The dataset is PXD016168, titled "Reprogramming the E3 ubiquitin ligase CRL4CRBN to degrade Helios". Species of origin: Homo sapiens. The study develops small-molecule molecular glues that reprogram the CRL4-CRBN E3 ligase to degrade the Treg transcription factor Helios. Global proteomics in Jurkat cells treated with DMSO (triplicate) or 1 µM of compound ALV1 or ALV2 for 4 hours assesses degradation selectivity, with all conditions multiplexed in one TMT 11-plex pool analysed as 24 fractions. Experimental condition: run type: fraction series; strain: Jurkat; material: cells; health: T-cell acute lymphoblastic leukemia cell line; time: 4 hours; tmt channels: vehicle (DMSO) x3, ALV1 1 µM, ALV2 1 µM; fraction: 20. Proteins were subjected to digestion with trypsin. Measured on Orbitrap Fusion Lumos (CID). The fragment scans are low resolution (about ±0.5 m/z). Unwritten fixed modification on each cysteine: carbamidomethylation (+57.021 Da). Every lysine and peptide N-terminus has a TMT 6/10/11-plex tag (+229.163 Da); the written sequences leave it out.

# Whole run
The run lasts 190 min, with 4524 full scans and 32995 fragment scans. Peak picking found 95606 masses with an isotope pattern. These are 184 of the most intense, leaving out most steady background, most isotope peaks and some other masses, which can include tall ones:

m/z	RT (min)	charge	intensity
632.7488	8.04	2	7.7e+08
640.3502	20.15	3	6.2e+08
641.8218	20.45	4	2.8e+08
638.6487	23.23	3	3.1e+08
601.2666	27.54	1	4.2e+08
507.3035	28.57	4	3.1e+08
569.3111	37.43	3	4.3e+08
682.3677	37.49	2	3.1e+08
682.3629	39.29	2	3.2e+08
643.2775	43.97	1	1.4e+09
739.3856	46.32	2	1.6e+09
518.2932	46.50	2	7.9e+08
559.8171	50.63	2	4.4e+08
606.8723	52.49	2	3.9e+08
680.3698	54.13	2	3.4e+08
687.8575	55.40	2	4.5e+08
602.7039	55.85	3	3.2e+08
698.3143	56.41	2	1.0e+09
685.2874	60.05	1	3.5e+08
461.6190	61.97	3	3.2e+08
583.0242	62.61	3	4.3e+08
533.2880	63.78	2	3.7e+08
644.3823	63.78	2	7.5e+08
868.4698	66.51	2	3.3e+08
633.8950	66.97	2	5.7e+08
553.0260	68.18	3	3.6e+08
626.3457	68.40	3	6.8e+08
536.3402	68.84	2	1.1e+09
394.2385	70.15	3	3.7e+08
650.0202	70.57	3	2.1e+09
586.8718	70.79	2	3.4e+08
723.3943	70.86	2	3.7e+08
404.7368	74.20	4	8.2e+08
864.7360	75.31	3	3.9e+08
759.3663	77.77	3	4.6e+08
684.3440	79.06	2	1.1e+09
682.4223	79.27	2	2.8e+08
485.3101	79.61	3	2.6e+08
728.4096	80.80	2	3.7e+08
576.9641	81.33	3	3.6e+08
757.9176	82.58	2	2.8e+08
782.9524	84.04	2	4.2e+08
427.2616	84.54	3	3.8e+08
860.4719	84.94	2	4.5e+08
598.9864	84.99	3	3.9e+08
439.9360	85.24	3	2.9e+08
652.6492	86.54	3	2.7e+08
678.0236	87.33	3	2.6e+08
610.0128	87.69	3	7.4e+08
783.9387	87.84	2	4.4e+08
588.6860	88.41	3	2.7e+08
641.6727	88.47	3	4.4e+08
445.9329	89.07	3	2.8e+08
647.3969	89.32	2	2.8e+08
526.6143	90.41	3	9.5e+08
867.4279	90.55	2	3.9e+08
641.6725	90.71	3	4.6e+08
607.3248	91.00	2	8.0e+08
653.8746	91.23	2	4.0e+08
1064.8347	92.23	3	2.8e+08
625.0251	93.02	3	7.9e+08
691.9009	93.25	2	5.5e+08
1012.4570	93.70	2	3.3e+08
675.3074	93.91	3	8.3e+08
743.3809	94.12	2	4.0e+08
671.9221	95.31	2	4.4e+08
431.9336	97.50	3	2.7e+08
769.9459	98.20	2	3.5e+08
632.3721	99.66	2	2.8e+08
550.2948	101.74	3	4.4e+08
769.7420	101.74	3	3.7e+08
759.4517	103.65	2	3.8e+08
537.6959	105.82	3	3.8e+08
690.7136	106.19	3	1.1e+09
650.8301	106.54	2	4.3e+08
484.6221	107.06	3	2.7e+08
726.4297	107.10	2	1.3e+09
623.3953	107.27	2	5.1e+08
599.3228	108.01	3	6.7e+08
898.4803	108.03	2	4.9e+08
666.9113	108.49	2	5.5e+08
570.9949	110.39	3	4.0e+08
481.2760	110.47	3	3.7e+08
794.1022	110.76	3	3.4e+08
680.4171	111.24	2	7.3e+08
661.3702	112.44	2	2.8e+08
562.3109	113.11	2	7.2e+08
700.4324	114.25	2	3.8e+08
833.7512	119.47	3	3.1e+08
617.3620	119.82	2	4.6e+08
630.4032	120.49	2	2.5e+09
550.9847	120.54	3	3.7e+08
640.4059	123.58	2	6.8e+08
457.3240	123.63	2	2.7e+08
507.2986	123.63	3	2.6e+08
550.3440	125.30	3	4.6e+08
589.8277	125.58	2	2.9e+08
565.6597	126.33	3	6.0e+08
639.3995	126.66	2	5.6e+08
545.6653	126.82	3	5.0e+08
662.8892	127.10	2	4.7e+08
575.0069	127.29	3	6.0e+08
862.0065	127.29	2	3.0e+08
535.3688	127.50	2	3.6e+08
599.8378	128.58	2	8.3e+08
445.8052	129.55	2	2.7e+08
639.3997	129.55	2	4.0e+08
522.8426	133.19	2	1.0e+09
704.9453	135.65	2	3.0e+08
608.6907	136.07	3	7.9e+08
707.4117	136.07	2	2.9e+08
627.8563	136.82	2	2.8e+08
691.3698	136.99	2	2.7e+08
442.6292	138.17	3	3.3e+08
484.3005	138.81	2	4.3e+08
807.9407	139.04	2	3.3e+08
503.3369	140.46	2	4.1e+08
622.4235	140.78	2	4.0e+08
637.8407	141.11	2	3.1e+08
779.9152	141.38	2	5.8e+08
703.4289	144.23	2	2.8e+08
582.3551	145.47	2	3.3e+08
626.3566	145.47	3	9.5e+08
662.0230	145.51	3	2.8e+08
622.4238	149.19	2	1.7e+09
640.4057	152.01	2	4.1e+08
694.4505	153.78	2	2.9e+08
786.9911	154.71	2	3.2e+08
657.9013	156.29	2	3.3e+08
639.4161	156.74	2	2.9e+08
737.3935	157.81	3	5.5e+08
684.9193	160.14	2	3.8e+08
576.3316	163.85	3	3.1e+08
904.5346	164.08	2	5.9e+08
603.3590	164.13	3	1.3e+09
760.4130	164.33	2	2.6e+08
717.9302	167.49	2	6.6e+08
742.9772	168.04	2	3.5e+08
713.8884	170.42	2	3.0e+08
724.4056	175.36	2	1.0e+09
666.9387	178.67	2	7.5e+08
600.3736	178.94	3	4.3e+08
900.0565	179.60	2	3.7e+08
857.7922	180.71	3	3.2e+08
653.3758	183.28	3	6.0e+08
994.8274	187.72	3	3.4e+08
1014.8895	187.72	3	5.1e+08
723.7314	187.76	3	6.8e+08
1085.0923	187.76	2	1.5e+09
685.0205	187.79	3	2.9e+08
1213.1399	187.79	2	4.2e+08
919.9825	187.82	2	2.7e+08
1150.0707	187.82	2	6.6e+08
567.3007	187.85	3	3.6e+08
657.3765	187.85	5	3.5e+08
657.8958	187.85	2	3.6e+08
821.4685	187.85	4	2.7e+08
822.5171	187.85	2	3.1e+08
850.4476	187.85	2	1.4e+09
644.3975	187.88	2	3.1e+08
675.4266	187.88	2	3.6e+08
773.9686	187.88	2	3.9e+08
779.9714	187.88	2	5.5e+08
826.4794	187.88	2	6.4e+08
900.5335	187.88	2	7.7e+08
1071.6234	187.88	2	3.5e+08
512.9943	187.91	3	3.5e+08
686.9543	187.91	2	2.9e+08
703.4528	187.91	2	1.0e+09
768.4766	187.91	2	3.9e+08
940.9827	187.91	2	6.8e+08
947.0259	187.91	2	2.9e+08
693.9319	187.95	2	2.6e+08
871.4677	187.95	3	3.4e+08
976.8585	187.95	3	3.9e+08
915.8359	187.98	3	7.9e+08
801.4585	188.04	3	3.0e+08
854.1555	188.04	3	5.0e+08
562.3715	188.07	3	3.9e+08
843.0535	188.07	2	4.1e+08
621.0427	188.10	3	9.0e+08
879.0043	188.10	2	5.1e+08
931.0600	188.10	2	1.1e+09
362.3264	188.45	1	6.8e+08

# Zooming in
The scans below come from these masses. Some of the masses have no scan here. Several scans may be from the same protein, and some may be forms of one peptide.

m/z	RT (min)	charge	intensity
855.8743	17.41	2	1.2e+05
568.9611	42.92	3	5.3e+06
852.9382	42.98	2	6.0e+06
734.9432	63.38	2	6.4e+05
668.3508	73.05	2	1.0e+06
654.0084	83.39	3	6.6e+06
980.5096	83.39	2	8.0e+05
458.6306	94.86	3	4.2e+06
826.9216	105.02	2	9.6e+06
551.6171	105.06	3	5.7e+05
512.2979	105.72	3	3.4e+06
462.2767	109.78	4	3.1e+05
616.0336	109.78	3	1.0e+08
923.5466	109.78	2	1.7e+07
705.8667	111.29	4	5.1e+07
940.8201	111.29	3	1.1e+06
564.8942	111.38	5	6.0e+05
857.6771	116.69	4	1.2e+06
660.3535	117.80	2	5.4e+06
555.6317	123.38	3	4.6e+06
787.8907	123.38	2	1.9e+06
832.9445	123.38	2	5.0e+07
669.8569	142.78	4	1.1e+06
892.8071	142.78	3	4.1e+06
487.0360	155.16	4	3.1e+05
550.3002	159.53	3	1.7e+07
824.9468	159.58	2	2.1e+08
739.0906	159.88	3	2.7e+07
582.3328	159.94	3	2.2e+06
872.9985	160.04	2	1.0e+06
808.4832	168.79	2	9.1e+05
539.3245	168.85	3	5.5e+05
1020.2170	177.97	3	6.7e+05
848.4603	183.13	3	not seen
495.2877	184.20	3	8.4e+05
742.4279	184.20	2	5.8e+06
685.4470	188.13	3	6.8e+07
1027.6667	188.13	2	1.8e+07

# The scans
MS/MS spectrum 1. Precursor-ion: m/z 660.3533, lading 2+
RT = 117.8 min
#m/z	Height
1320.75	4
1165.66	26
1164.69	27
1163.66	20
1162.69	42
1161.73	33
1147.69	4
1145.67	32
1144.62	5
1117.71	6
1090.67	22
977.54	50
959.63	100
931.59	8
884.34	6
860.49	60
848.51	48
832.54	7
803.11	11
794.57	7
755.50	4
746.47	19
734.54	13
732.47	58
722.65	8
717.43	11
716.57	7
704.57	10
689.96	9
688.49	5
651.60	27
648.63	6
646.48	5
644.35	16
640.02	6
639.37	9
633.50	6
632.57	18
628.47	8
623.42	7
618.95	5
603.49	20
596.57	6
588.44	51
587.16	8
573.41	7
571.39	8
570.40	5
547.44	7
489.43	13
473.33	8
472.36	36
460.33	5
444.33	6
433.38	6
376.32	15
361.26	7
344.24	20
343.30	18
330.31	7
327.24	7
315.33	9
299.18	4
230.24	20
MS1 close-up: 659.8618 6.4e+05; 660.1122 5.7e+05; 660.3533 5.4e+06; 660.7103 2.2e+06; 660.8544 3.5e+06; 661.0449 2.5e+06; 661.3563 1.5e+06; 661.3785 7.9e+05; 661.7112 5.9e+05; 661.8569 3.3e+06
Assigned peaks: [(361.26, "y2 +WR"), (460.33, "y3 +V"), (588.44, "y4 +Q"), (717.43, "y5 +E"), (848.51, "y6 +M"), (977.54, "y7 +E"), (489.43, "y7++"), (343.30, "b1 +L"), (472.36, "b2 +E"), (603.49, "b3 +M"), (732.47, "b4 +E"), (860.49, "b5 +Q"), (959.63, "b6 +V"), (1145.67, "b7 +W"), (344.24, "y2-NH3"), (570.40, "y4-H2O"), (571.39, "y4-NH3"), (315.33, "a1"), (444.33, "a2"), (832.54, "a5"), (931.59, "a6"), (1117.71, "a7"), (651.60, "parent-H2O++"), (473.33, "b2 M+1")]
Possible sequences: {"LEMEQVWR": "99%"}
From: Lysosomal alpha-mannosidase (MAN2B1, O00754)

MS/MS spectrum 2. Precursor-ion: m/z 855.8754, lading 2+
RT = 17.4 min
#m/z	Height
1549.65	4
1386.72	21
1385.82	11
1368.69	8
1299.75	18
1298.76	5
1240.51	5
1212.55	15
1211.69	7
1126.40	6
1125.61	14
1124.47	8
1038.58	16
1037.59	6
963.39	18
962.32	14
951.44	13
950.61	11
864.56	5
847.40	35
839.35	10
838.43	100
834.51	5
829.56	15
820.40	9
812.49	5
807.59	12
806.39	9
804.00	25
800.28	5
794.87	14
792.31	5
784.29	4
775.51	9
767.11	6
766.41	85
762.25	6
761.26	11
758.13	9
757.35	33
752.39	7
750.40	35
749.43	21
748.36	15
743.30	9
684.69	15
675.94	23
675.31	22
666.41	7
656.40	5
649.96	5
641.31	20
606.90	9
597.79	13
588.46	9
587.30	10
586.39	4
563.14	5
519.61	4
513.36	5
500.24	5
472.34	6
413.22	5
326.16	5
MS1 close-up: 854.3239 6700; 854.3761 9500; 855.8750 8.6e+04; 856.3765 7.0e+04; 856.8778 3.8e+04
Assigned peaks: [(326.16, "y3 +YGS"), (413.22, "y4 +S"), (500.24, "y5 +S"), (587.30, "y6 +S"), (761.26, "y8 +SS"), (962.32, "y11 +GGS"), (1125.61, "y12 +Y"), (472.34, "b2 +NQ"), (586.39, "b4 +GG"), (749.43, "b5 +Y"), (806.39, "b6 +G"), (950.61, "b8 +GS"), (1037.59, "b9 +S"), (1124.47, "b10 +S"), (1211.69, "b11 +S"), (1298.76, "b12 +S"), (1385.82, "b13 +S"), (656.40, "y7-H2O"), (743.30, "y8-H2O"), (1368.69, "b13-NH3"), (762.25, "y8 M+1")]
Possible sequences: {"NQGGYGGSSSSSSYGS": "99%"}
From: Heterogeneous nuclear ribonucleoprotein A1 (HNRNPA1, P09651) (or a close relative)

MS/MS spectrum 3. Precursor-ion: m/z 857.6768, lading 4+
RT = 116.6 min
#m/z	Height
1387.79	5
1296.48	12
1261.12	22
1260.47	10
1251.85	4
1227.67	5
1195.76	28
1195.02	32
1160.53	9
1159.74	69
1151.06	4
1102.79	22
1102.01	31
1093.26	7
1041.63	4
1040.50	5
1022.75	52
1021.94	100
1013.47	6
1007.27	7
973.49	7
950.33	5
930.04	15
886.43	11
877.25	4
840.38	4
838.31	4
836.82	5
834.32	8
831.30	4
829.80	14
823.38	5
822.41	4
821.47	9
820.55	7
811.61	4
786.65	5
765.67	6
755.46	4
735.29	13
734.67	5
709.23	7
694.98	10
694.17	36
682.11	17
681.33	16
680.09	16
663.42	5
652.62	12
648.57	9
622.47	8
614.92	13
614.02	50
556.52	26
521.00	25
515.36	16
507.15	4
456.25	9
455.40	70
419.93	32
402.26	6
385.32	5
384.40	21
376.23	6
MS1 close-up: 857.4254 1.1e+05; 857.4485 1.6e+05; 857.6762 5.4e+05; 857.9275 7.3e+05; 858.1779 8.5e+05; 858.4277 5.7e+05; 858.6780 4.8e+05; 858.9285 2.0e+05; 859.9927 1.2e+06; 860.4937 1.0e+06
Assigned peaks: [(376.23, "y1 +K"), (1021.94, "y17++"), (1102.01, "y18++ +C"), (1195.02, "y20++ +AD"), (1260.47, "y21++ +M"), (402.26, "b2 +TA"), (515.36, "b3 +L"), (384.40, "b5++ +HD"), (838.31, "b6 +A"), (419.93, "b6++"), (455.40, "b7++ +A"), (1040.50, "b8 +M"), (521.00, "b8++"), (556.52, "b9++ +A"), (614.02, "b10++ +D"), (694.17, "b11++ +C"), (652.62, "y10++ or b4"), (829.80, "b14++ or y13++")]
Possible sequences: {"TALHDAAMADCPSSIQLLCDH[Oxidation]GASVNAK": "75%", "TALHDAAM[Oxidation]ADCPSSIQLLCDHGASVNAK": "15%", "TALHDAAMADCP[Oxidation]SSIQLLCDHGASVNAK": "10%"}
From: Uveal autoantigen with coiled-coil domains and ankyrin repeats (UACA, Q9BZF9)

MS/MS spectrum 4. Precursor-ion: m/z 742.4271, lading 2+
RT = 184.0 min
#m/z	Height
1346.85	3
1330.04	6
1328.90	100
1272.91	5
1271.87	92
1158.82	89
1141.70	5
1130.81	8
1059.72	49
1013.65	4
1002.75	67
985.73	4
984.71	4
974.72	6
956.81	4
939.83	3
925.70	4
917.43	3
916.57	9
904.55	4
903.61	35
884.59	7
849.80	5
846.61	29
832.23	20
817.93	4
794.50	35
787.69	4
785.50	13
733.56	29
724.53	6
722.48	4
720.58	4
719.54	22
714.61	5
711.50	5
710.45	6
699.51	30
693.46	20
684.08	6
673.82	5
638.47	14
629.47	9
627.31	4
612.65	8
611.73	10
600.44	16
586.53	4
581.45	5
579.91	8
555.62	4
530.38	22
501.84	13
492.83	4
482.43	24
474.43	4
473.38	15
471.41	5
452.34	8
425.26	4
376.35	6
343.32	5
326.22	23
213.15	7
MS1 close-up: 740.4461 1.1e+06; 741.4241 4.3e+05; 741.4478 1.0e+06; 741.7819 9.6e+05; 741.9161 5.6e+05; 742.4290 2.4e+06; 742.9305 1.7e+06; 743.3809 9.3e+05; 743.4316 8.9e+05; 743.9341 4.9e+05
Assigned peaks: [(213.15, "y2 +GH"), (326.22, "y3 +L"), (425.26, "y4 +V"), (482.43, "y5 +G"), (581.45, "y6 +V"), (638.47, "y7 +G"), (785.50, "y8 +F"), (884.59, "y9 +V"), (1013.65, "y10 +E"), (343.32, "b1 +L"), (471.41, "b2 +Q"), (600.44, "b3 +E"), (699.51, "b4 +V"), (846.61, "b5 +F"), (903.61, "b6 +G"), (1002.75, "b7 +V"), (1059.72, "b8 +G"), (1158.82, "b9 +V"), (1271.87, "b10 +L"), (1328.90, "b11 +G"), (984.71, "b7-H2O"), (985.73, "b7-NH3"), (974.72, "a7"), (1130.81, "a9"), (733.56, "parent-H2O++"), (904.55, "b6 M+1"), (1272.91, "b10 M+1"), (1330.04, "b11 M+1")]
Possible sequences: {"LQEVFGVGVLGH": "99%"}
From: GTPase IMAP family member 6 (GIMAP6, Q6P9H5)

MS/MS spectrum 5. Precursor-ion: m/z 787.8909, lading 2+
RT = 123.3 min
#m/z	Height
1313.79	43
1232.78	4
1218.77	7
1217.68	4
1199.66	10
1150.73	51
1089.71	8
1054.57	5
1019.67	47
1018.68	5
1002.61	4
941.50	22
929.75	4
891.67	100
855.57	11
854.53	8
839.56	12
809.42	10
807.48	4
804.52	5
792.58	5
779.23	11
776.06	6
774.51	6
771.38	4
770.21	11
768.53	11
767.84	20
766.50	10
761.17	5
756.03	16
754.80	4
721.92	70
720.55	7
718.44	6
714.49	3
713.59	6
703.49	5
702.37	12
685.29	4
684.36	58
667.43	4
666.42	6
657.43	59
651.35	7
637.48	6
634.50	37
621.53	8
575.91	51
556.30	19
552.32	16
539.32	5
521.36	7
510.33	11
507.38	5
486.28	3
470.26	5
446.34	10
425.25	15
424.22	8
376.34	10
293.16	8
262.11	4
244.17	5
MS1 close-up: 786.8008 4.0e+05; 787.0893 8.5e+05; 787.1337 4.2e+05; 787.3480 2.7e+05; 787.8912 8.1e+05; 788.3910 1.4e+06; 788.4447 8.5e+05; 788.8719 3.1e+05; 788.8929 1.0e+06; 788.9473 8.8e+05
Assigned peaks: [(262.11, "y2 +EN"), (425.25, "y3 +Y"), (556.30, "y4 +M"), (684.36, "y5 +Q"), (854.53, "y7 +AV"), (941.50, "y8 +S"), (1054.57, "y9 +I"), (1217.68, "y10 +Y"), (521.36, "b2 +QY"), (634.50, "b3 +I"), (792.58, "b5 +SA"), (891.67, "b6 +V"), (1019.67, "b7 +Q"), (1150.73, "b8 +M"), (1313.79, "b9 +Y"), (244.17, "y2-H2O"), (539.32, "y4-NH3"), (666.42, "y5-H2O"), (1199.66, "y10-H2O"), (774.51, "b5-H2O"), (1002.61, "b7-NH3"), (779.23, "parent-H2O++"), (685.29, "y5 M+1")]
Possible sequences: {"QYISAVQMYEN": "99%"}
From: RNA polymerase-associated protein CTR9 homolog (CTR9, Q6PD62)

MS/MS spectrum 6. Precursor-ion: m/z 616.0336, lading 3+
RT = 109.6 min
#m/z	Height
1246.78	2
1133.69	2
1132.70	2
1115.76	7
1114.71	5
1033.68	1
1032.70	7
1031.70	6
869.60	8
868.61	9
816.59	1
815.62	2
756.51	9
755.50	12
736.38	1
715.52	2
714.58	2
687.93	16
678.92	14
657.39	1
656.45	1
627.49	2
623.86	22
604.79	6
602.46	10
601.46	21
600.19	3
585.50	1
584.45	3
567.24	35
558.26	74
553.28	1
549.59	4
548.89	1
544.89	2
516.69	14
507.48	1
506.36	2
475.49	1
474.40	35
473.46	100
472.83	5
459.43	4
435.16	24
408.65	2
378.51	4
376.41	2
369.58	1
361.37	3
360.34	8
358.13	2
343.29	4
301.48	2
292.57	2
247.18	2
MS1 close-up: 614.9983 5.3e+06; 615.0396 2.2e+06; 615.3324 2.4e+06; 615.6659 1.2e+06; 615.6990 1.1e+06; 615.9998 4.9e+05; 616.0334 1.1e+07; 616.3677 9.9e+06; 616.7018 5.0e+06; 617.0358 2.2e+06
Assigned peaks: [(376.41, "y1 +K"), (473.46, "y2 +P"), (601.46, "y3 +Q"), (714.58, "y4 +L"), (459.43, "b2 +QT"), (627.49, "b4 +PA"), (755.50, "b5 +Q"), (868.61, "b6 +L"), (435.16, "b6++"), (1031.70, "b7 +Y"), (516.69, "b7++"), (1132.70, "b8 +T"), (567.24, "b8++"), (584.45, "y3-NH3"), (1114.71, "b8-H2O"), (1115.76, "b8-NH3"), (558.26, "b8-H2O++"), (474.40, "y2 M+1"), (602.46, "y3 M+1")]
Possible sequences: {"QTPAQLYTLQPK": "99%"}
From: Bifunctional purine biosynthesis protein ATIC (ATIC, P31939)

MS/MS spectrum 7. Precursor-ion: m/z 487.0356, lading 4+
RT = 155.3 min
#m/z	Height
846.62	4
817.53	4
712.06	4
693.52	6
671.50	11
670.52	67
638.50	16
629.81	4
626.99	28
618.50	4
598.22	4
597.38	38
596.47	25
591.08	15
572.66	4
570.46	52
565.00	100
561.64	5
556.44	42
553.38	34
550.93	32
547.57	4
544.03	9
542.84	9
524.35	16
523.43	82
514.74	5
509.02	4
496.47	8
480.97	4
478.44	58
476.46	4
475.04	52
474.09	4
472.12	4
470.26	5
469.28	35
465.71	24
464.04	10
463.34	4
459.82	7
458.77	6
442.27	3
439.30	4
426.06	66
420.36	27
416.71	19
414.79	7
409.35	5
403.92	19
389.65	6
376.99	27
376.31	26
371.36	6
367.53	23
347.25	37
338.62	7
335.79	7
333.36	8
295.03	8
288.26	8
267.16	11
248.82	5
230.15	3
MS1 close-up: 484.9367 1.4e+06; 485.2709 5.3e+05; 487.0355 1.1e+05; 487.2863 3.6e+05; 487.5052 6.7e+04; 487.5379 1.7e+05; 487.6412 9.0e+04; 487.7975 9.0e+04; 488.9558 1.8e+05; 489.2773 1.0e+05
Assigned peaks: [(376.31, "y1 +K"), (523.43, "y2 +F"), (670.52, "y3 +F"), (817.53, "y4 +F"), (570.46, "y7++ +ANH"), (626.99, "y8++ +L"), (464.04, "y9+++ +H"), (442.27, "b2 +VL"), (556.44, "b3 +N"), (693.52, "b4 +H"), (347.25, "b4++"), (403.92, "b5++ +L"), (439.30, "b6++ +A"), (496.47, "b7++ +N"), (565.00, "b8++ +H"), (638.50, "b9++ +F"), (426.06, "b9+++"), (712.06, "b10++ +F"), (475.04, "b10+++"), (524.35, "y2 M+1"), (671.50, "y3 M+1")]
Possible sequences: {"VLNHLANHFFFK": "99%"}
From: RNA polymerase-associated protein CTR9 homolog (CTR9, Q6PD62)

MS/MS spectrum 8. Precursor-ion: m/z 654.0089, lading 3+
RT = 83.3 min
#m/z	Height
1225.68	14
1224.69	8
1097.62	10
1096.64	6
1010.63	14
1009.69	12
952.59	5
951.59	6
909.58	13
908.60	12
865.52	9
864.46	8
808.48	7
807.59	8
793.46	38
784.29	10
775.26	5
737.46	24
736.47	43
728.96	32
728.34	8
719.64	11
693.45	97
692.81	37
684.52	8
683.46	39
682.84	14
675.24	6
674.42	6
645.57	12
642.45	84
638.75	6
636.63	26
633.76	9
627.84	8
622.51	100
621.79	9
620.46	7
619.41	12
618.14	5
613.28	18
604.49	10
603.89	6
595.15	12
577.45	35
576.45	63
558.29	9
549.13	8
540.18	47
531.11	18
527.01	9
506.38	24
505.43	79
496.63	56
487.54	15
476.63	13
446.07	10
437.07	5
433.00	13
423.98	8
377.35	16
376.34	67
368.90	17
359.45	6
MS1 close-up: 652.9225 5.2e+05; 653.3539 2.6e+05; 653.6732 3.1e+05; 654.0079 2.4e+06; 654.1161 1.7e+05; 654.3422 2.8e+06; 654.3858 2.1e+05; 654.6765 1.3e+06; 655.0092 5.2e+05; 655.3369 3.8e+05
Assigned peaks: [(376.34, "y1 +K"), (505.43, "y2 +E"), (576.45, "y3 +A"), (736.47, "y4 +C"), (368.90, "y4++"), (864.46, "y5 +Q"), (433.00, "y5++"), (951.59, "y6 +S"), (476.63, "y6++"), (527.01, "y7++ +T"), (627.84, "y9++ +TT"), (619.41, "b3 +ELF"), (807.59, "b5 +ST"), (908.60, "b6 +T"), (1009.69, "b7 +T"), (1096.64, "b8 +S"), (549.13, "b8++"), (1224.69, "b9 +Q"), (613.28, "b9++"), (692.81, "b10++ +C"), (728.34, "b11++ +A"), (446.07, "b6-H2O++"), (496.63, "b7-H2O++"), (540.18, "b8-H2O++"), (603.89, "b9-H2O++"), (377.35, "y1 M+1"), (506.38, "y2 M+1"), (737.46, "y4 M+1")]
Possible sequences: {"ELFSTTTSQCAEK": "99%"}
From: WD repeat-containing protein 91 (WDR91, A4D1P6)

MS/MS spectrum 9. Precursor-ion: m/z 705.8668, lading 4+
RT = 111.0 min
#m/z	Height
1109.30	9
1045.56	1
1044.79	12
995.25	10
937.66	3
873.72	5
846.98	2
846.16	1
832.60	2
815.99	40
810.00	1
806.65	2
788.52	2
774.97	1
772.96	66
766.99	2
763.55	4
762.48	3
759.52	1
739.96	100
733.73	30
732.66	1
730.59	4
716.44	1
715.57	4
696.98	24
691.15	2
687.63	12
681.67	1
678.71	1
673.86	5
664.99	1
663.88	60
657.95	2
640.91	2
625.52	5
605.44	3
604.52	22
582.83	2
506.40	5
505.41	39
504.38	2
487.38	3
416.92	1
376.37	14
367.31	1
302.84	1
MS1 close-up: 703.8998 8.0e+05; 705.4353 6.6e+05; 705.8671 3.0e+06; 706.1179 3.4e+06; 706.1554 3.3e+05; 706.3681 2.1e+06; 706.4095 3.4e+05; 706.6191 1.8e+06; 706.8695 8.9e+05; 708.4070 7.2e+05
Assigned peaks: [(376.37, "y1 +K"), (505.41, "y2 +E"), (604.52, "y3 +V"), (788.52, "b5"), (815.99, "b13++"), (937.66, "b15++ +DQ"), (995.25, "b16++ +D"), (663.88, "b16+++"), (1044.79, "b17++ +V"), (696.98, "b17+++"), (1109.30, "b18++ +E"), (739.96, "b18+++"), (772.96, "b19+++ +V"), (487.38, "y2-H2O"), (715.57, "y4-H2O"), (506.40, "y2 M+1"), (605.44, "y3 M+1"), (716.44, "y4-H2O M+1")]
Possible sequences: {"DLSQDIHGHLGDIDQDVEVEK": "99%"}
From: Fanconi anemia group I protein (FANCI, Q9NVI1)

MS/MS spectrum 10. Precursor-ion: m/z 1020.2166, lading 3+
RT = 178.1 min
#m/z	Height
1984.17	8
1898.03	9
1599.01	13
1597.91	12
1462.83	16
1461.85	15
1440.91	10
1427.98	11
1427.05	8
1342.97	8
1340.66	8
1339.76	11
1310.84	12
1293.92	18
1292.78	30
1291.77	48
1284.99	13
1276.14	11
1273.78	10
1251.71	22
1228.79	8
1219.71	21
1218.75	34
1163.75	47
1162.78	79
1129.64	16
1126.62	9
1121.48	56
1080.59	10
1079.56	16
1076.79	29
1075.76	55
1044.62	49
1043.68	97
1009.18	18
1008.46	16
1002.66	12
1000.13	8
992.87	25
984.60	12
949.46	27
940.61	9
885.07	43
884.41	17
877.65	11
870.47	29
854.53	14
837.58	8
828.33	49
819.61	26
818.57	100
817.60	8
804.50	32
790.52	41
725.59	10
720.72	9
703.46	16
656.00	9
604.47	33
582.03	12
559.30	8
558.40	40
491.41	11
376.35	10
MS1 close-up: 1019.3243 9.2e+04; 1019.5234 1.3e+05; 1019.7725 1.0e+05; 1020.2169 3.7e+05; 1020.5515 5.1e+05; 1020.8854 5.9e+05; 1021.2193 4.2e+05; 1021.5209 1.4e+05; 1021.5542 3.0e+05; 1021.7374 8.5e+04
Assigned peaks: [(376.35, "y1 +K"), (491.41, "y2 +D"), (604.47, "y3 +L"), (703.46, "y4 +V"), (790.52, "y5 +S"), (877.65, "y6 +S"), (1075.76, "y8 +PT"), (1162.78, "y9 +S"), (582.03, "y9++"), (1291.77, "y10 +E"), (1461.85, "y12 +GI"), (1008.46, "y18++"), (1121.48, "y20++ +PQ"), (558.40, "b3 +QSL"), (818.57, "b5 +PY"), (1043.68, "b7 +PQ"), (1310.84, "b10 +PGL"), (656.00, "b10++"), (720.72, "b11++ +E"), (1597.91, "b13 +SA"), (828.33, "b14++ +G"), (884.41, "b15++ +I"), (949.46, "b16++ +E"), (1984.17, "b17 +S"), (992.87, "b17++"), (1284.99, "b23++"), (1273.78, "y10-H2O"), (559.30, "b3 M+1"), (819.61, "b5 M+1"), (1044.62, "b7 M+1"), (1076.79, "y8 M+1"), (1163.75, "y9 M+1"), (1292.78, "y10 M+1"), (1462.83, "y12 M+1"), (1599.01, "b13 M+1")]
Possible sequences: {"QSLPYPQPGLESAGIESPTSSVLDK": "99%"}
From: Volume-regulated anion channel subunit LRRC8B (LRRC8B, Q6P9F7)

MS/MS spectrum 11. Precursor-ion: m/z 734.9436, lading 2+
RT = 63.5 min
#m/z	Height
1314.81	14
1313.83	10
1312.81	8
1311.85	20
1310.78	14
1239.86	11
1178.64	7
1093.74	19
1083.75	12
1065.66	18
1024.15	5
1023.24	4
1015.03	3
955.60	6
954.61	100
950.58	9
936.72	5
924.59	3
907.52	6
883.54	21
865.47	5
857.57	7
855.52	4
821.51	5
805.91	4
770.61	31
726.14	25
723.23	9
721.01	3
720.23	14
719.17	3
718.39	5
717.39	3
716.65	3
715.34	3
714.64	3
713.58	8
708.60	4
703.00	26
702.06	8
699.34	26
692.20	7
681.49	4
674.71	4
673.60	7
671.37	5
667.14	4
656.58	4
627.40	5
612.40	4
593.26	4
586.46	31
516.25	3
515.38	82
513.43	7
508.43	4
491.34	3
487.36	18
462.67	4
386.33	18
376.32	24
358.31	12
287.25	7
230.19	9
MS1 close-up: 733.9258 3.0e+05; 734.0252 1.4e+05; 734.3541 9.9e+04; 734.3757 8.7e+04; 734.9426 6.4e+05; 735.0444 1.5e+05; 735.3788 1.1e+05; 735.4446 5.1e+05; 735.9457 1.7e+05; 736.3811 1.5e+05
Assigned peaks: [(376.32, "y1 +K"), (586.46, "y3 +PI"), (673.60, "y4 +S"), (770.61, "y5 +P"), (857.57, "y6 +S"), (954.61, "y7 +P"), (1083.75, "y8 +E"), (287.25, "b1 +G"), (386.33, "b2 +V"), (515.38, "b3 +E"), (612.40, "b4 +P"), (699.34, "b5 +S"), (883.54, "b7 +PS"), (1093.74, "b9 +PI"), (936.72, "y7-H2O"), (681.49, "b5-H2O"), (865.47, "b7-H2O"), (487.36, "a3"), (855.52, "a7"), (358.31, "a2 or y1-H2O"), (1065.66, "y8-H2O or a9"), (726.14, "parent-H2O++"), (516.25, "b3 M+1"), (674.71, "y4 M+1"), (955.60, "y7 M+1")]
Possible sequences: {"GVEPSPSPIK": "99%"}
From: Ubiquitin recognition factor in ER-associated degradation protein 1 (UFD1, Q92890)

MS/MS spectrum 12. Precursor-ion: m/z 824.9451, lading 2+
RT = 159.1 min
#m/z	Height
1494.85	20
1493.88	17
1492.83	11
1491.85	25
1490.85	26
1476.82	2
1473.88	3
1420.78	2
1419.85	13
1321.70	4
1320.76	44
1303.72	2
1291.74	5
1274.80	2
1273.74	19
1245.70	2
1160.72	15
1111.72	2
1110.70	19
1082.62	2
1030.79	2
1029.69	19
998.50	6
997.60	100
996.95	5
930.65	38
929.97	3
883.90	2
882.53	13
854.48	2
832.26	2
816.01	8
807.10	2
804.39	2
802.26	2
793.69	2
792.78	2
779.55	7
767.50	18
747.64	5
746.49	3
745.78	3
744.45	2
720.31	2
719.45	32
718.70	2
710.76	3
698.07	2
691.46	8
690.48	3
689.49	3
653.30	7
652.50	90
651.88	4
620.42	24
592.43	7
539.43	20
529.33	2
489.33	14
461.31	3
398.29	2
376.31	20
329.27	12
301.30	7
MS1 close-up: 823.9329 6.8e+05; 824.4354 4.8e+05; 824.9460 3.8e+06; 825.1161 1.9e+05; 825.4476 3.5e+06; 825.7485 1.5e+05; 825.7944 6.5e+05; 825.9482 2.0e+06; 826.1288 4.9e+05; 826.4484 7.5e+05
Assigned peaks: [(376.31, "y1 +K"), (539.43, "y2 +Y"), (652.50, "y3 +L"), (767.50, "y4 +D"), (930.65, "y5 +Y"), (1029.69, "y6 +V"), (1160.72, "y7 +M"), (1320.76, "y8 +C"), (329.27, "b1 +V"), (489.33, "b2 +C"), (620.42, "b3 +M"), (719.45, "b4 +V"), (882.53, "b5 +Y"), (997.60, "b6 +D"), (1110.70, "b7 +L"), (1273.74, "b8 +Y"), (1303.72, "y8-NH3"), (651.88, "y8-H2O++"), (301.30, "a1"), (461.31, "a2"), (592.43, "a3"), (691.46, "a4"), (1245.70, "a8"), (816.01, "parent-H2O++"), (720.31, "b4 M+1"), (998.50, "b6 M+1"), (1030.79, "y6 M+1"), (1111.72, "b7 M+1"), (1274.80, "b8 M+1"), (1321.70, "y8 M+1")]
Possible sequences: {"VCMVYDLYK": "99%"}
From: Bifunctional purine biosynthesis protein ATIC (ATIC, P31939)

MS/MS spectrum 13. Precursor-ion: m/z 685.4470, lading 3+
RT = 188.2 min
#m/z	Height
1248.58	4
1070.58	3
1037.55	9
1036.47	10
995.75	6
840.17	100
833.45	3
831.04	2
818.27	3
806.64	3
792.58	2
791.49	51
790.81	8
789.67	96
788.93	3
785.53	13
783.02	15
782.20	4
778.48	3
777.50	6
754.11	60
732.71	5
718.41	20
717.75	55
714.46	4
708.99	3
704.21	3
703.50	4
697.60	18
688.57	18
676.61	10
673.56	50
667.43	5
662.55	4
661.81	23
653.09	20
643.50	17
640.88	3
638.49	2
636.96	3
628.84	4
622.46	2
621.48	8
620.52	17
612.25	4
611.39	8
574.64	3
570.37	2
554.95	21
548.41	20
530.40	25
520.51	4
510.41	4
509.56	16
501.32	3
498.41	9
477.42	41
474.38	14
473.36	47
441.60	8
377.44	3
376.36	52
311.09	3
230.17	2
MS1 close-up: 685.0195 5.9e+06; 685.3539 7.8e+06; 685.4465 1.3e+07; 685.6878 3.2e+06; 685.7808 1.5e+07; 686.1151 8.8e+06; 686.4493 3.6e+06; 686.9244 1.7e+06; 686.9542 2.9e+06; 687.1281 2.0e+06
Assigned peaks: [(376.36, "y1 +K"), (477.42, "y2 +T"), (548.41, "y3 +A"), (833.45, "y6 +TAL"), (473.36, "y7++ +L"), (785.53, "b5"), (995.75, "b7 +PI"), (498.41, "b7++"), (554.95, "b8++ +I"), (611.39, "b9++ +L"), (661.81, "b10++ +T"), (697.60, "b11++ +A"), (754.11, "b12++ +L"), (789.67, "b13++ +A"), (840.17, "b14++ +T"), (643.50, "y4-H2O"), (714.46, "y5-H2O"), (653.09, "b10-H2O++"), (688.57, "b11-H2O++"), (530.40, "y8++ or y3-H2O"), (377.44, "y1 M+1")]
Possible sequences: {"SLELLPIILTALATK": "99%"}
From: Fanconi anemia group I protein (FANCI, Q9NVI1)

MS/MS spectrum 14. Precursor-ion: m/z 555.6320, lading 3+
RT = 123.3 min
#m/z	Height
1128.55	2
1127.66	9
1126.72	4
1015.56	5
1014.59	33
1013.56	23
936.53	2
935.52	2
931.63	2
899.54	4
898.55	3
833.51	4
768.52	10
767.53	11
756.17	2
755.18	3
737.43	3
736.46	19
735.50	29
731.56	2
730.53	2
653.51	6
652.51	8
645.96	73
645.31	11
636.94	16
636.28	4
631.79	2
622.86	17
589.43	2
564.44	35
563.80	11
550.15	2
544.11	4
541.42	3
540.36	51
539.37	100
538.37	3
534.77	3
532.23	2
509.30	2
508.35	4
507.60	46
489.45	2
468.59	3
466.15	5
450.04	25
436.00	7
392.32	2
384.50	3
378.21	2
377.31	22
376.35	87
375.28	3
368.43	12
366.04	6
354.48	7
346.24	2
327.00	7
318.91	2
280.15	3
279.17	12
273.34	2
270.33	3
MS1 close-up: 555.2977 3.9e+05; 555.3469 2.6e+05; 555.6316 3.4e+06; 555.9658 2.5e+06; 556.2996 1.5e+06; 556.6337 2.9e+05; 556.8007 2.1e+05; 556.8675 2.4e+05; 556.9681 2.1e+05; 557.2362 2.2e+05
Compared with scan 12, this peptide measures about 16.00 Da heavier. The peaks in common include scan 12's b2, y1, y2, y3 and y4. Moved by the same mass: scan 12's b4 to 735.50, b5 to 898.55, b6 to 1013.56, b7 to 1126.72.
Assigned peaks: [(376.35, "y1 +K"), (539.37, "y2 +Y"), (270.33, "y2++"), (652.51, "y3 +L"), (767.53, "y4 +D"), (384.50, "y4++"), (489.45, "b2 +VC"), (735.50, "b4 +M[Oxidation]V"), (368.43, "b4++"), (898.55, "b5 +Y"), (450.04, "b5++"), (1013.56, "b6 +D"), (507.60, "b6++"), (1126.72, "b7 +L"), (563.80, "b7++"), (645.31, "b8++ +Y"), (377.31, "y1 M+1")]
Possible sequences: {"VCM[Oxidation]VYDLYK": "99%"}
From: Bifunctional purine biosynthesis protein ATIC (ATIC, P31939)

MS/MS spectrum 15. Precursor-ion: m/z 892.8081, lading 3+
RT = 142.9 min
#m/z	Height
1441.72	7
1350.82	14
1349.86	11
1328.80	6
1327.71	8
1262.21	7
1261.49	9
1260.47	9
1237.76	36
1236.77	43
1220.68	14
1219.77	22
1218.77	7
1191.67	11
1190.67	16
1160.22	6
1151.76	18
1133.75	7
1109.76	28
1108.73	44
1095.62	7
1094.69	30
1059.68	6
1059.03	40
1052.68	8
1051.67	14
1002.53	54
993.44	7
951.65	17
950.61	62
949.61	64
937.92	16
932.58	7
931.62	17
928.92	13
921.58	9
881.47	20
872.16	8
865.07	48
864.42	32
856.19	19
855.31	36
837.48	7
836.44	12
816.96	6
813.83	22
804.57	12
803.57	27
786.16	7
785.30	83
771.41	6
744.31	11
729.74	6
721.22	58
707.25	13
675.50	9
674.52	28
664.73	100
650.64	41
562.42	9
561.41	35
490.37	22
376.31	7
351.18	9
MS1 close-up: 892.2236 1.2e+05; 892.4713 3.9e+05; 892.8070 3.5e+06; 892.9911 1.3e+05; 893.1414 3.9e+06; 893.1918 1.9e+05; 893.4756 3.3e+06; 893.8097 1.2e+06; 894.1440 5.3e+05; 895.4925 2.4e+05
Assigned peaks: [(376.31, "y1 +K"), (490.37, "y2 +N"), (561.41, "y3 +A"), (674.52, "y4 +L"), (803.57, "y5 +E"), (950.61, "y6 +F"), (1051.67, "y7 +T"), (1108.73, "y8 +G"), (1236.77, "y9 +Q"), (1349.86, "y10 +I"), (744.31, "y11++ +H"), (836.44, "b5"), (949.61, "b6 +L"), (1133.75, "b8 +PS"), (1190.67, "b9 +G"), (1327.71, "b10 +H"), (664.73, "b10++"), (721.22, "b11++ +I"), (785.30, "b12++ +Q"), (813.83, "b13++ +G"), (937.92, "b15++ +TF"), (1059.03, "b17++ +EL"), (1218.77, "y9-H2O"), (1219.77, "y9-NH3"), (931.62, "b6-H2O"), (864.42, "y14++ or b14++"), (562.42, "y3 M+1"), (804.57, "y5 M+1"), (837.48, "b5 M+1"), (951.65, "y6 M+1"), (1052.68, "y7 M+1"), (1109.76, "y8 M+1"), (1191.67, "b9 M+1"), (1220.68, "y9-NH3 M+1"), (1237.76, "y9 M+1"), (1328.80, "b10 M+1")]
Possible sequences: {"EEFNSLPSGHIQGTFELANK": "99%"}
From: Receptor-type tyrosine-protein phosphatase epsilon (PTPRE, P23469)

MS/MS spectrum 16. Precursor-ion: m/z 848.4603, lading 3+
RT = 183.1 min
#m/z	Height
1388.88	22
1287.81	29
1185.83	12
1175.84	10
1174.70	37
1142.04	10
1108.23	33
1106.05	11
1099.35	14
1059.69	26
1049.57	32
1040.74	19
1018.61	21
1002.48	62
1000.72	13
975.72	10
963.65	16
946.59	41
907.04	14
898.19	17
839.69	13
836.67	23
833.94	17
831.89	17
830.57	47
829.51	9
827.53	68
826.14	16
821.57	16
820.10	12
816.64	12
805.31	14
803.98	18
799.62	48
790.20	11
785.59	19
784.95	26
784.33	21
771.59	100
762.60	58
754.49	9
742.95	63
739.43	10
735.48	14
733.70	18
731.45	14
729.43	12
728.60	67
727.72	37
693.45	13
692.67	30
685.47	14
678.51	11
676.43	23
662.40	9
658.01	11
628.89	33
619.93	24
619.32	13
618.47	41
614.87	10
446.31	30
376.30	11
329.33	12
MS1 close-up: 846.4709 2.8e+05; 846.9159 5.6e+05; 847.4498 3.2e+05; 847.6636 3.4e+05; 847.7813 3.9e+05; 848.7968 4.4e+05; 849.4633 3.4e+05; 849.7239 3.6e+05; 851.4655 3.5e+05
Assigned peaks: [(446.31, "y4"), (618.47, "y6 +GD"), (731.45, "y7 +L"), (946.59, "y9 +SQ"), (1059.69, "y10 +I"), (1174.70, "y11 +D"), (1287.81, "y12 +L"), (1388.88, "y13 +T"), (1108.23, "y21++"), (739.43, "y21+++"), (329.33, "b1 +V"), (830.57, "b6"), (1018.61, "b8 +ST"), (628.89, "b10++ +HT"), (685.47, "b11++ +L"), (742.95, "b12++ +D"), (799.62, "b13++ +I"), (907.04, "b15++ +SQ"), (963.65, "b16++ +L"), (1049.57, "b18++ +GD"), (1106.05, "b19++ +L"), (1099.35, "y21-H2O++"), (1000.72, "b8-H2O"), (676.43, "b11-H2O++"), (898.19, "b15-H2O++"), (1040.74, "b18-H2O++"), (619.32, "y6 M+1"), (1175.84, "y11 M+1")]
Possible sequences: {"VPVFGTSTHTLDISQLGDLGTR": "99%"}
From: Protein EFR3 homolog A (EFR3A, Q14156)

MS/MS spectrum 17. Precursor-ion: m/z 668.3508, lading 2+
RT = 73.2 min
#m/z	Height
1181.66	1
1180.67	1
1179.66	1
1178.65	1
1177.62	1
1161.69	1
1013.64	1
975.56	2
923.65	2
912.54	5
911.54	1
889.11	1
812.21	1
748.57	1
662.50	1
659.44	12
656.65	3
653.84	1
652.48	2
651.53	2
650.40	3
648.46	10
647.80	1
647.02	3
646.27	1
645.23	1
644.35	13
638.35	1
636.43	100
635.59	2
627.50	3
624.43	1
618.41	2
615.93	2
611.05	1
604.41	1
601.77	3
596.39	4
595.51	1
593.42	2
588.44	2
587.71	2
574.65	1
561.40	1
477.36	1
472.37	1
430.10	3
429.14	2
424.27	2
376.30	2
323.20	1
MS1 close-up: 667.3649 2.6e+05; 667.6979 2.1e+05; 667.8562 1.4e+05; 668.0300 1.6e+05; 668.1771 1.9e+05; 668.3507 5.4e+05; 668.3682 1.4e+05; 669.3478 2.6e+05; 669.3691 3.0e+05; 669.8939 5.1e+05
Assigned peaks: [(659.44, "parent-H2O++")]
Possible sequences: {"LEM[Oxidation]EQVWR": "90%"}
From: Lysosomal alpha-mannosidase (MAN2B1, O00754)

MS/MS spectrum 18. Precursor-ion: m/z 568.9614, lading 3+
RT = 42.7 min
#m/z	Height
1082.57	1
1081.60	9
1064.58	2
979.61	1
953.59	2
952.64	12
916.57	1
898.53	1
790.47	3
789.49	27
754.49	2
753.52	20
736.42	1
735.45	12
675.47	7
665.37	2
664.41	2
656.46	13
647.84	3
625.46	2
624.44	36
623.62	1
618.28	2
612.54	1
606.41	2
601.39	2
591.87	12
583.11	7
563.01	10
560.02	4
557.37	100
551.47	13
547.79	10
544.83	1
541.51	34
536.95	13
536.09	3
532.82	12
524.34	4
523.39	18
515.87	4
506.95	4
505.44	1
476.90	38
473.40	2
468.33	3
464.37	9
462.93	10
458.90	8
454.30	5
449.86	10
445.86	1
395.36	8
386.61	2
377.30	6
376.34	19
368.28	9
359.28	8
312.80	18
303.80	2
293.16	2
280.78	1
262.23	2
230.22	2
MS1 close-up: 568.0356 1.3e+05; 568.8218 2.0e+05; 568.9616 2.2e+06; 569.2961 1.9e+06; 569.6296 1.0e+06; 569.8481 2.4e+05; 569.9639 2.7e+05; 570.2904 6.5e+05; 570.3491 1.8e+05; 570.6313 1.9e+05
Assigned peaks: [(376.34, "y1 +K"), (523.39, "y2 +M[Oxidation]"), (624.44, "y3 +T"), (312.80, "y3++"), (753.52, "y4 +E"), (916.57, "y5 +Y"), (458.90, "y5++"), (515.87, "y6++ +N"), (464.37, "b2 +AY"), (675.47, "b4 +PN"), (789.49, "b5 +N"), (395.36, "b5++"), (952.64, "b6 +Y"), (476.90, "b6++"), (1081.60, "b7 +E"), (541.51, "b7++"), (591.87, "b8++ +T"), (665.37, "b9++ +M[Oxidation]"), (359.28, "y1-NH3"), (606.41, "y3-H2O"), (735.45, "y4-H2O"), (449.86, "y5-H2O++"), (506.95, "y6-H2O++"), (656.46, "b9-H2O++"), (563.01, "parent-H2O+++"), (524.34, "y2 M+1"), (625.46, "y3 M+1"), (736.42, "y4-H2O M+1"), (754.49, "y4 M+1"), (790.47, "b5 M+1"), (953.59, "b6 M+1"), (1082.57, "b7 M+1")]
Possible sequences: {"AYPNNYETM[Oxidation]K": "99%"}
From: RNA polymerase-associated protein CTR9 homolog (CTR9, Q6PD62)

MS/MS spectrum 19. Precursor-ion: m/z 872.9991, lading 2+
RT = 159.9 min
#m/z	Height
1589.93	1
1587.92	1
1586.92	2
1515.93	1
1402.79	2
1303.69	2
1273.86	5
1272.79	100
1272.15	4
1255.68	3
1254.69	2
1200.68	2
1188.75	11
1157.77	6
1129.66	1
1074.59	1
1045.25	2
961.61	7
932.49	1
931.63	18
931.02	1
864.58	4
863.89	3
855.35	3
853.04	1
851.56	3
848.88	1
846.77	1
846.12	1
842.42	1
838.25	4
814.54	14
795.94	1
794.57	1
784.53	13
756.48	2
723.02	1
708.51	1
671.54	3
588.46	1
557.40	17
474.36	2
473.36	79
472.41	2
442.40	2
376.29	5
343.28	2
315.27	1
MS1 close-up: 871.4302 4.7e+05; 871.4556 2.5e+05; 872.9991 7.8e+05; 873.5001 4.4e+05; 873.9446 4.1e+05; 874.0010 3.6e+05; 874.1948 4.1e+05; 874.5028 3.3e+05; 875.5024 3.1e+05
Assigned peaks: [(376.29, "y1 +K"), (473.36, "y2 +P"), (588.46, "y3 +D"), (814.54, "y5 +PE"), (961.61, "y6 +F"), (1188.75, "y8 +NI"), (442.40, "b2 +LV"), (557.40, "b3 +D"), (671.54, "b4 +N"), (784.53, "b5 +I"), (931.63, "b6 +F"), (1157.77, "b8 +PE"), (1272.79, "b9 +D"), (1254.69, "b9-H2O"), (1255.68, "b9-NH3"), (474.36, "y2 M+1"), (932.49, "b6 M+1"), (1273.86, "b9 M+1")]
Possible sequences: {"LVDNIFPEDPK": "99%"}
From: Protein EFR3 homolog A (EFR3A, Q14156)

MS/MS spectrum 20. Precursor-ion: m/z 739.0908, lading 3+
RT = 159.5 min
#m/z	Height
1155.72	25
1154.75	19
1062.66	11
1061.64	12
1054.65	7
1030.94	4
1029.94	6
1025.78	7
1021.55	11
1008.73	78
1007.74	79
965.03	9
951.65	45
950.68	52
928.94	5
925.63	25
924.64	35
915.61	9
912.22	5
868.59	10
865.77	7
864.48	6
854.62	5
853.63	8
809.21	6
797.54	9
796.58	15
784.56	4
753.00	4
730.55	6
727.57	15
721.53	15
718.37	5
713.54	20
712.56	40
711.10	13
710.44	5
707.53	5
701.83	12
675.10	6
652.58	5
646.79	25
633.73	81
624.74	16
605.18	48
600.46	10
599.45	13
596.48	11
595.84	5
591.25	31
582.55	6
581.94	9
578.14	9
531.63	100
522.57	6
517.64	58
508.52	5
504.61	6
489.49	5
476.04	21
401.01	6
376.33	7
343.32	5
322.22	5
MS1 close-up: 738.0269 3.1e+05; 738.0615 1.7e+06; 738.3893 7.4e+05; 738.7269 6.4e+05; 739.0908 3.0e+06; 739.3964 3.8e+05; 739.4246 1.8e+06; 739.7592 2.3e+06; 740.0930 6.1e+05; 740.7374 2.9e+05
Assigned peaks: [(600.46, "y5"), (796.58, "y7 +PV"), (853.63, "y8 +G"), (950.68, "y9 +P"), (476.04, "y9++"), (1007.74, "y10 +G"), (504.61, "y10++"), (1154.75, "y11 +F"), (578.14, "y11++"), (646.79, "y12++ +H"), (809.21, "y15++ +LPD"), (343.32, "b1 +I"), (599.45, "b3 +QQ"), (712.56, "b4 +L"), (924.64, "b6 +PD"), (1061.64, "b7 +H"), (531.63, "b7++"), (605.18, "b8++ +F"), (633.73, "b9++ +G"), (710.44, "b11++ +PG"), (865.77, "b14++ +PVN"), (1021.55, "b17++ +VVL"), (713.54, "b4 M+1"), (797.54, "y7 M+1"), (854.62, "y8 M+1"), (925.63, "b6 M+1")]
Possible sequences: {"IQQLPDHFGPGPVNVVLR": "99%"}
From: Sex comb on midleg-like protein 2 (SCML2, Q9UQR0)

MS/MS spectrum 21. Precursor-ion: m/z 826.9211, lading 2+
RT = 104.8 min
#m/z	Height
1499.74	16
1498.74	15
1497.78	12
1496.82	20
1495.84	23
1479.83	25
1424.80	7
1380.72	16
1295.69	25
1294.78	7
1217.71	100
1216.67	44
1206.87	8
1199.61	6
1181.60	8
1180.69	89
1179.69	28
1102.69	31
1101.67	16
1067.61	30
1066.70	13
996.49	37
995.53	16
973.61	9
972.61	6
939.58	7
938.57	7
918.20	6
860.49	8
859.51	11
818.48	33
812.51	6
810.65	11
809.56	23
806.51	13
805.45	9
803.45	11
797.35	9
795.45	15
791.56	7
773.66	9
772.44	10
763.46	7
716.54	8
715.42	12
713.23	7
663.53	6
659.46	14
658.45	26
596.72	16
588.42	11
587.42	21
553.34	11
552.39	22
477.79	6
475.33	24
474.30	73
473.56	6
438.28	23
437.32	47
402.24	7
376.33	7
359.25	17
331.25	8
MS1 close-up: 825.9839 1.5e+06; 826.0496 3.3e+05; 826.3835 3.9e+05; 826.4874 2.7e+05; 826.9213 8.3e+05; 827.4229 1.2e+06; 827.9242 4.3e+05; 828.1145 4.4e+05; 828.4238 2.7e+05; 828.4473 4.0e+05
Assigned peaks: [(437.32, "y3 +YVR"), (552.39, "y4 +D"), (938.57, "y8"), (995.53, "y9 +G"), (1066.70, "y10 +A"), (1179.69, "y11 +L"), (1294.78, "y12 +D"), (359.25, "b1 +E"), (474.30, "b2 +D"), (587.42, "b3 +L"), (658.45, "b4 +A"), (715.42, "b5 +G"), (772.44, "b6 +G"), (859.51, "b7 +S"), (972.61, "b8 +L"), (1101.67, "b9 +E"), (1216.67, "b10 +D"), (663.53, "y5-H2O"), (1199.61, "b10-NH3"), (331.25, "a1"), (475.33, "b2 M+1"), (588.42, "b3 M+1"), (659.46, "b4 M+1"), (860.49, "b7 M+1")]
Possible sequences: {"EDLAGGSLEDYVR": "99%"}
From: GTPase IMAP family member 6 (GIMAP6, Q6P9H5)

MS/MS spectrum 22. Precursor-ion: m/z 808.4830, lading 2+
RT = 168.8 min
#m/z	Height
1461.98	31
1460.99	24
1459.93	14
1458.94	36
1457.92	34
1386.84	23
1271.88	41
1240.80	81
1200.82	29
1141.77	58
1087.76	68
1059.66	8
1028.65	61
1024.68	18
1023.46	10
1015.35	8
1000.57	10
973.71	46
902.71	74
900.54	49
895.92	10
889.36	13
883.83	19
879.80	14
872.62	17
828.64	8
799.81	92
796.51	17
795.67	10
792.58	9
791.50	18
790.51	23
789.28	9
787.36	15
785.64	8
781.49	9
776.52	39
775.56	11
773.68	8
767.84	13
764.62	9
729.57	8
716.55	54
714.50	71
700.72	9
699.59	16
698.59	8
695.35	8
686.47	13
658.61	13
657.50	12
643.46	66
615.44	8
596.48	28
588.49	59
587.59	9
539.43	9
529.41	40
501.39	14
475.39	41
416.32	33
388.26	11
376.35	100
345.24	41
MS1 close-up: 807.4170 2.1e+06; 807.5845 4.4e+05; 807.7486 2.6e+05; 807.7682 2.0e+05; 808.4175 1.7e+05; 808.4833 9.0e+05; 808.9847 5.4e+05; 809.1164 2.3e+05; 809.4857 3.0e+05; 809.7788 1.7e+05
Assigned peaks: [(376.35, "y1 +K"), (475.39, "y2 +V"), (588.49, "y3 +L"), (716.55, "y4 +Q"), (902.71, "y5 +W"), (973.71, "y6 +A"), (1087.76, "y7 +N"), (1200.82, "y8 +L"), (1271.88, "y9 +A"), (345.24, "b1 +D"), (416.32, "b2 +A"), (529.41, "b3 +L"), (643.46, "b4 +N"), (714.50, "b5 +A"), (900.54, "b6 +W"), (1028.65, "b7 +Q"), (1141.77, "b8 +L"), (1240.80, "b9 +V"), (698.59, "y4-H2O"), (699.59, "y4-NH3"), (388.26, "a2"), (501.39, "a3"), (615.44, "a4"), (686.47, "a5"), (799.81, "parent-H2O++"), (700.72, "y4-NH3 M+1")]
Possible sequences: {"DALNAWQLVK": "99%"}
From: Bifunctional purine biosynthesis protein ATIC (ATIC, P31939)

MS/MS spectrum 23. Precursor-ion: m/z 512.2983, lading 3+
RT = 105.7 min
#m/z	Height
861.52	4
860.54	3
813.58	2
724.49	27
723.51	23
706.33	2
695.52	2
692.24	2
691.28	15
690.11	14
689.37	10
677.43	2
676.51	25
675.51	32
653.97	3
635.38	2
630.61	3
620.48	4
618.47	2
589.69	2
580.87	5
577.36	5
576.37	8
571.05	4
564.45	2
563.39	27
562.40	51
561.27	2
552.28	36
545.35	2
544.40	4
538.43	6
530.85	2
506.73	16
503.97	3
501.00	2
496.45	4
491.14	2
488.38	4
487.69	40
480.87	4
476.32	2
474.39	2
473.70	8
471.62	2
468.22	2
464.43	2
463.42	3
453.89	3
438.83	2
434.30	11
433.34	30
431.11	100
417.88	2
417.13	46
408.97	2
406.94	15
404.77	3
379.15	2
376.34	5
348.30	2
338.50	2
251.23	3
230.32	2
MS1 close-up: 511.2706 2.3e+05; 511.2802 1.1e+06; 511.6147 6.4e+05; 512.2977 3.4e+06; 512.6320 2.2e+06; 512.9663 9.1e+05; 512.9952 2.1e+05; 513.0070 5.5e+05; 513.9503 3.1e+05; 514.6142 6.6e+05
Assigned peaks: [(376.34, "y1 +K"), (433.34, "y2 +G"), (562.40, "y3 +E"), (675.51, "y4 +L"), (406.94, "y5++ +H"), (576.37, "b3 +AFQ"), (723.51, "b4 +F"), (860.54, "b5 +H"), (431.11, "b5++"), (487.69, "b6++ +L"), (552.28, "b7++ +E"), (506.73, "parent-H2O+++"), (434.30, "y2 M+1")]
Possible sequences: {"AFQFHLEGK": "99%"}
From: AT-rich interactive domain-containing protein 5B (ARID5B, Q14865)

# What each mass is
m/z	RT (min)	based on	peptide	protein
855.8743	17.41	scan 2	NQGGYGGSSSSSSYGS	HNRNPA1 (or a close relative)
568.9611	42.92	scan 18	AYPNNYETM[Oxidation]K	CTR9
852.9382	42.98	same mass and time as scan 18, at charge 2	AYPNNYETM[Oxidation]K	CTR9
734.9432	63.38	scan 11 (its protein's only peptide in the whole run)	GVEPSPSPIK	UFD1 (rests on one peptide)
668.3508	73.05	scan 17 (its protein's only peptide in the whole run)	LEM[Oxidation]EQVWR	MAN2B1 (rests on one peptide)
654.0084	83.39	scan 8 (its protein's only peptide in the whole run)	ELFSTTTSQCAEK	WDR91 (rests on one peptide)
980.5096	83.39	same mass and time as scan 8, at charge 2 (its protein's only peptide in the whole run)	ELFSTTTSQCAEK	WDR91 (rests on one peptide)
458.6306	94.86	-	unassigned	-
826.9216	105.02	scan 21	EDLAGGSLEDYVR	GIMAP6
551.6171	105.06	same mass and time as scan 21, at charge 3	EDLAGGSLEDYVR	GIMAP6
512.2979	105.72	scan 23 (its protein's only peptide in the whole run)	AFQFHLEGK	ARID5B (rests on one peptide)
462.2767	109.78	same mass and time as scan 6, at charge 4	QTPAQLYTLQPK	ATIC
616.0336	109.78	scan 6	QTPAQLYTLQPK	ATIC
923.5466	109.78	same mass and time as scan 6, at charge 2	QTPAQLYTLQPK	ATIC
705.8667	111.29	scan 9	DLSQDIHGHLGDIDQDVEVEK	FANCI
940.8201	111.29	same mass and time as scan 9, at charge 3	DLSQDIHGHLGDIDQDVEVEK	FANCI
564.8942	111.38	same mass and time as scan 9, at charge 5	DLSQDIHGHLGDIDQDVEVEK	FANCI
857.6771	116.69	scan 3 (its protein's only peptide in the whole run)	TALHDAAMADCPSSIQLLCDH[Oxidation]GASVNAK (site uncertain)	UACA (rests on one peptide)
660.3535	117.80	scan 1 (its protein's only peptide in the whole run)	LEMEQVWR	MAN2B1 (rests on one peptide)
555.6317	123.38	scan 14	VCM[Oxidation]VYDLYK	ATIC
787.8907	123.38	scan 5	QYISAVQMYEN	CTR9
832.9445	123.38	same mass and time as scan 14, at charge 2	VCM[Oxidation]VYDLYK	ATIC
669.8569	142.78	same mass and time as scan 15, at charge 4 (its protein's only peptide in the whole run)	EEFNSLPSGHIQGTFELANK	PTPRE (rests on one peptide)
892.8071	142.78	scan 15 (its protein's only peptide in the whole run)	EEFNSLPSGHIQGTFELANK	PTPRE (rests on one peptide)
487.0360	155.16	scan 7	VLNHLANHFFFK	CTR9
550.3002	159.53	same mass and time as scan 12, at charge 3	VCMVYDLYK	ATIC
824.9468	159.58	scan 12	VCMVYDLYK	ATIC
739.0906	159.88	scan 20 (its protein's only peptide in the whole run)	IQQLPDHFGPGPVNVVLR	SCML2 (rests on one peptide)
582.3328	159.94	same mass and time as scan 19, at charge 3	LVDNIFPEDPK	EFR3A
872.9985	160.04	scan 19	LVDNIFPEDPK	EFR3A
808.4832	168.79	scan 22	DALNAWQLVK	ATIC
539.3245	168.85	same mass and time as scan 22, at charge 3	DALNAWQLVK	ATIC
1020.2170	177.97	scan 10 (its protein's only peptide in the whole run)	QSLPYPQPGLESAGIESPTSSVLDK	LRRC8B (rests on one peptide)
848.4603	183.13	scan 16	VPVFGTSTHTLDISQLGDLGTR	EFR3A
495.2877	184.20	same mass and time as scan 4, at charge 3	LQEVFGVGVLGH	GIMAP6
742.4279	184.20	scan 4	LQEVFGVGVLGH	GIMAP6
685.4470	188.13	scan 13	SLELLPIILTALATK	FANCI
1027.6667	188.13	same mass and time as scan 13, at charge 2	SLELLPIILTALATK	FANCI

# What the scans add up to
- Scans 4 and 21: 2 peptides of GTPase IMAP family member 6 (GIMAP6, Q6P9H5). These scans cover residues 146-157 and 166-178 of its 292 residues.
- Scans 5, 7 and 18: 3 peptides of RNA polymerase-associated protein CTR9 homolog (CTR9, Q6PD62). These scans cover residues 271-282, 370-379 and 696-706 of its 1173 residues.
- Scans 6, 12, 14 and 22: 3 peptides of Bifunctional purine biosynthesis protein ATIC (ATIC, P31939). These scans cover residues 214-225, 242-251 and 286-294 of its 592 residues.
- Scans 9 and 13: 2 peptides of Fanconi anemia group I protein (FANCI, Q9NVI1). These scans cover residues 126-140 and 1048-1068 of its 1328 residues.
- Scans 16 and 19: 2 peptides of Protein EFR3 homolog A (EFR3A, Q14156). These scans cover residues 19-29 and 409-430 of its 821 residues.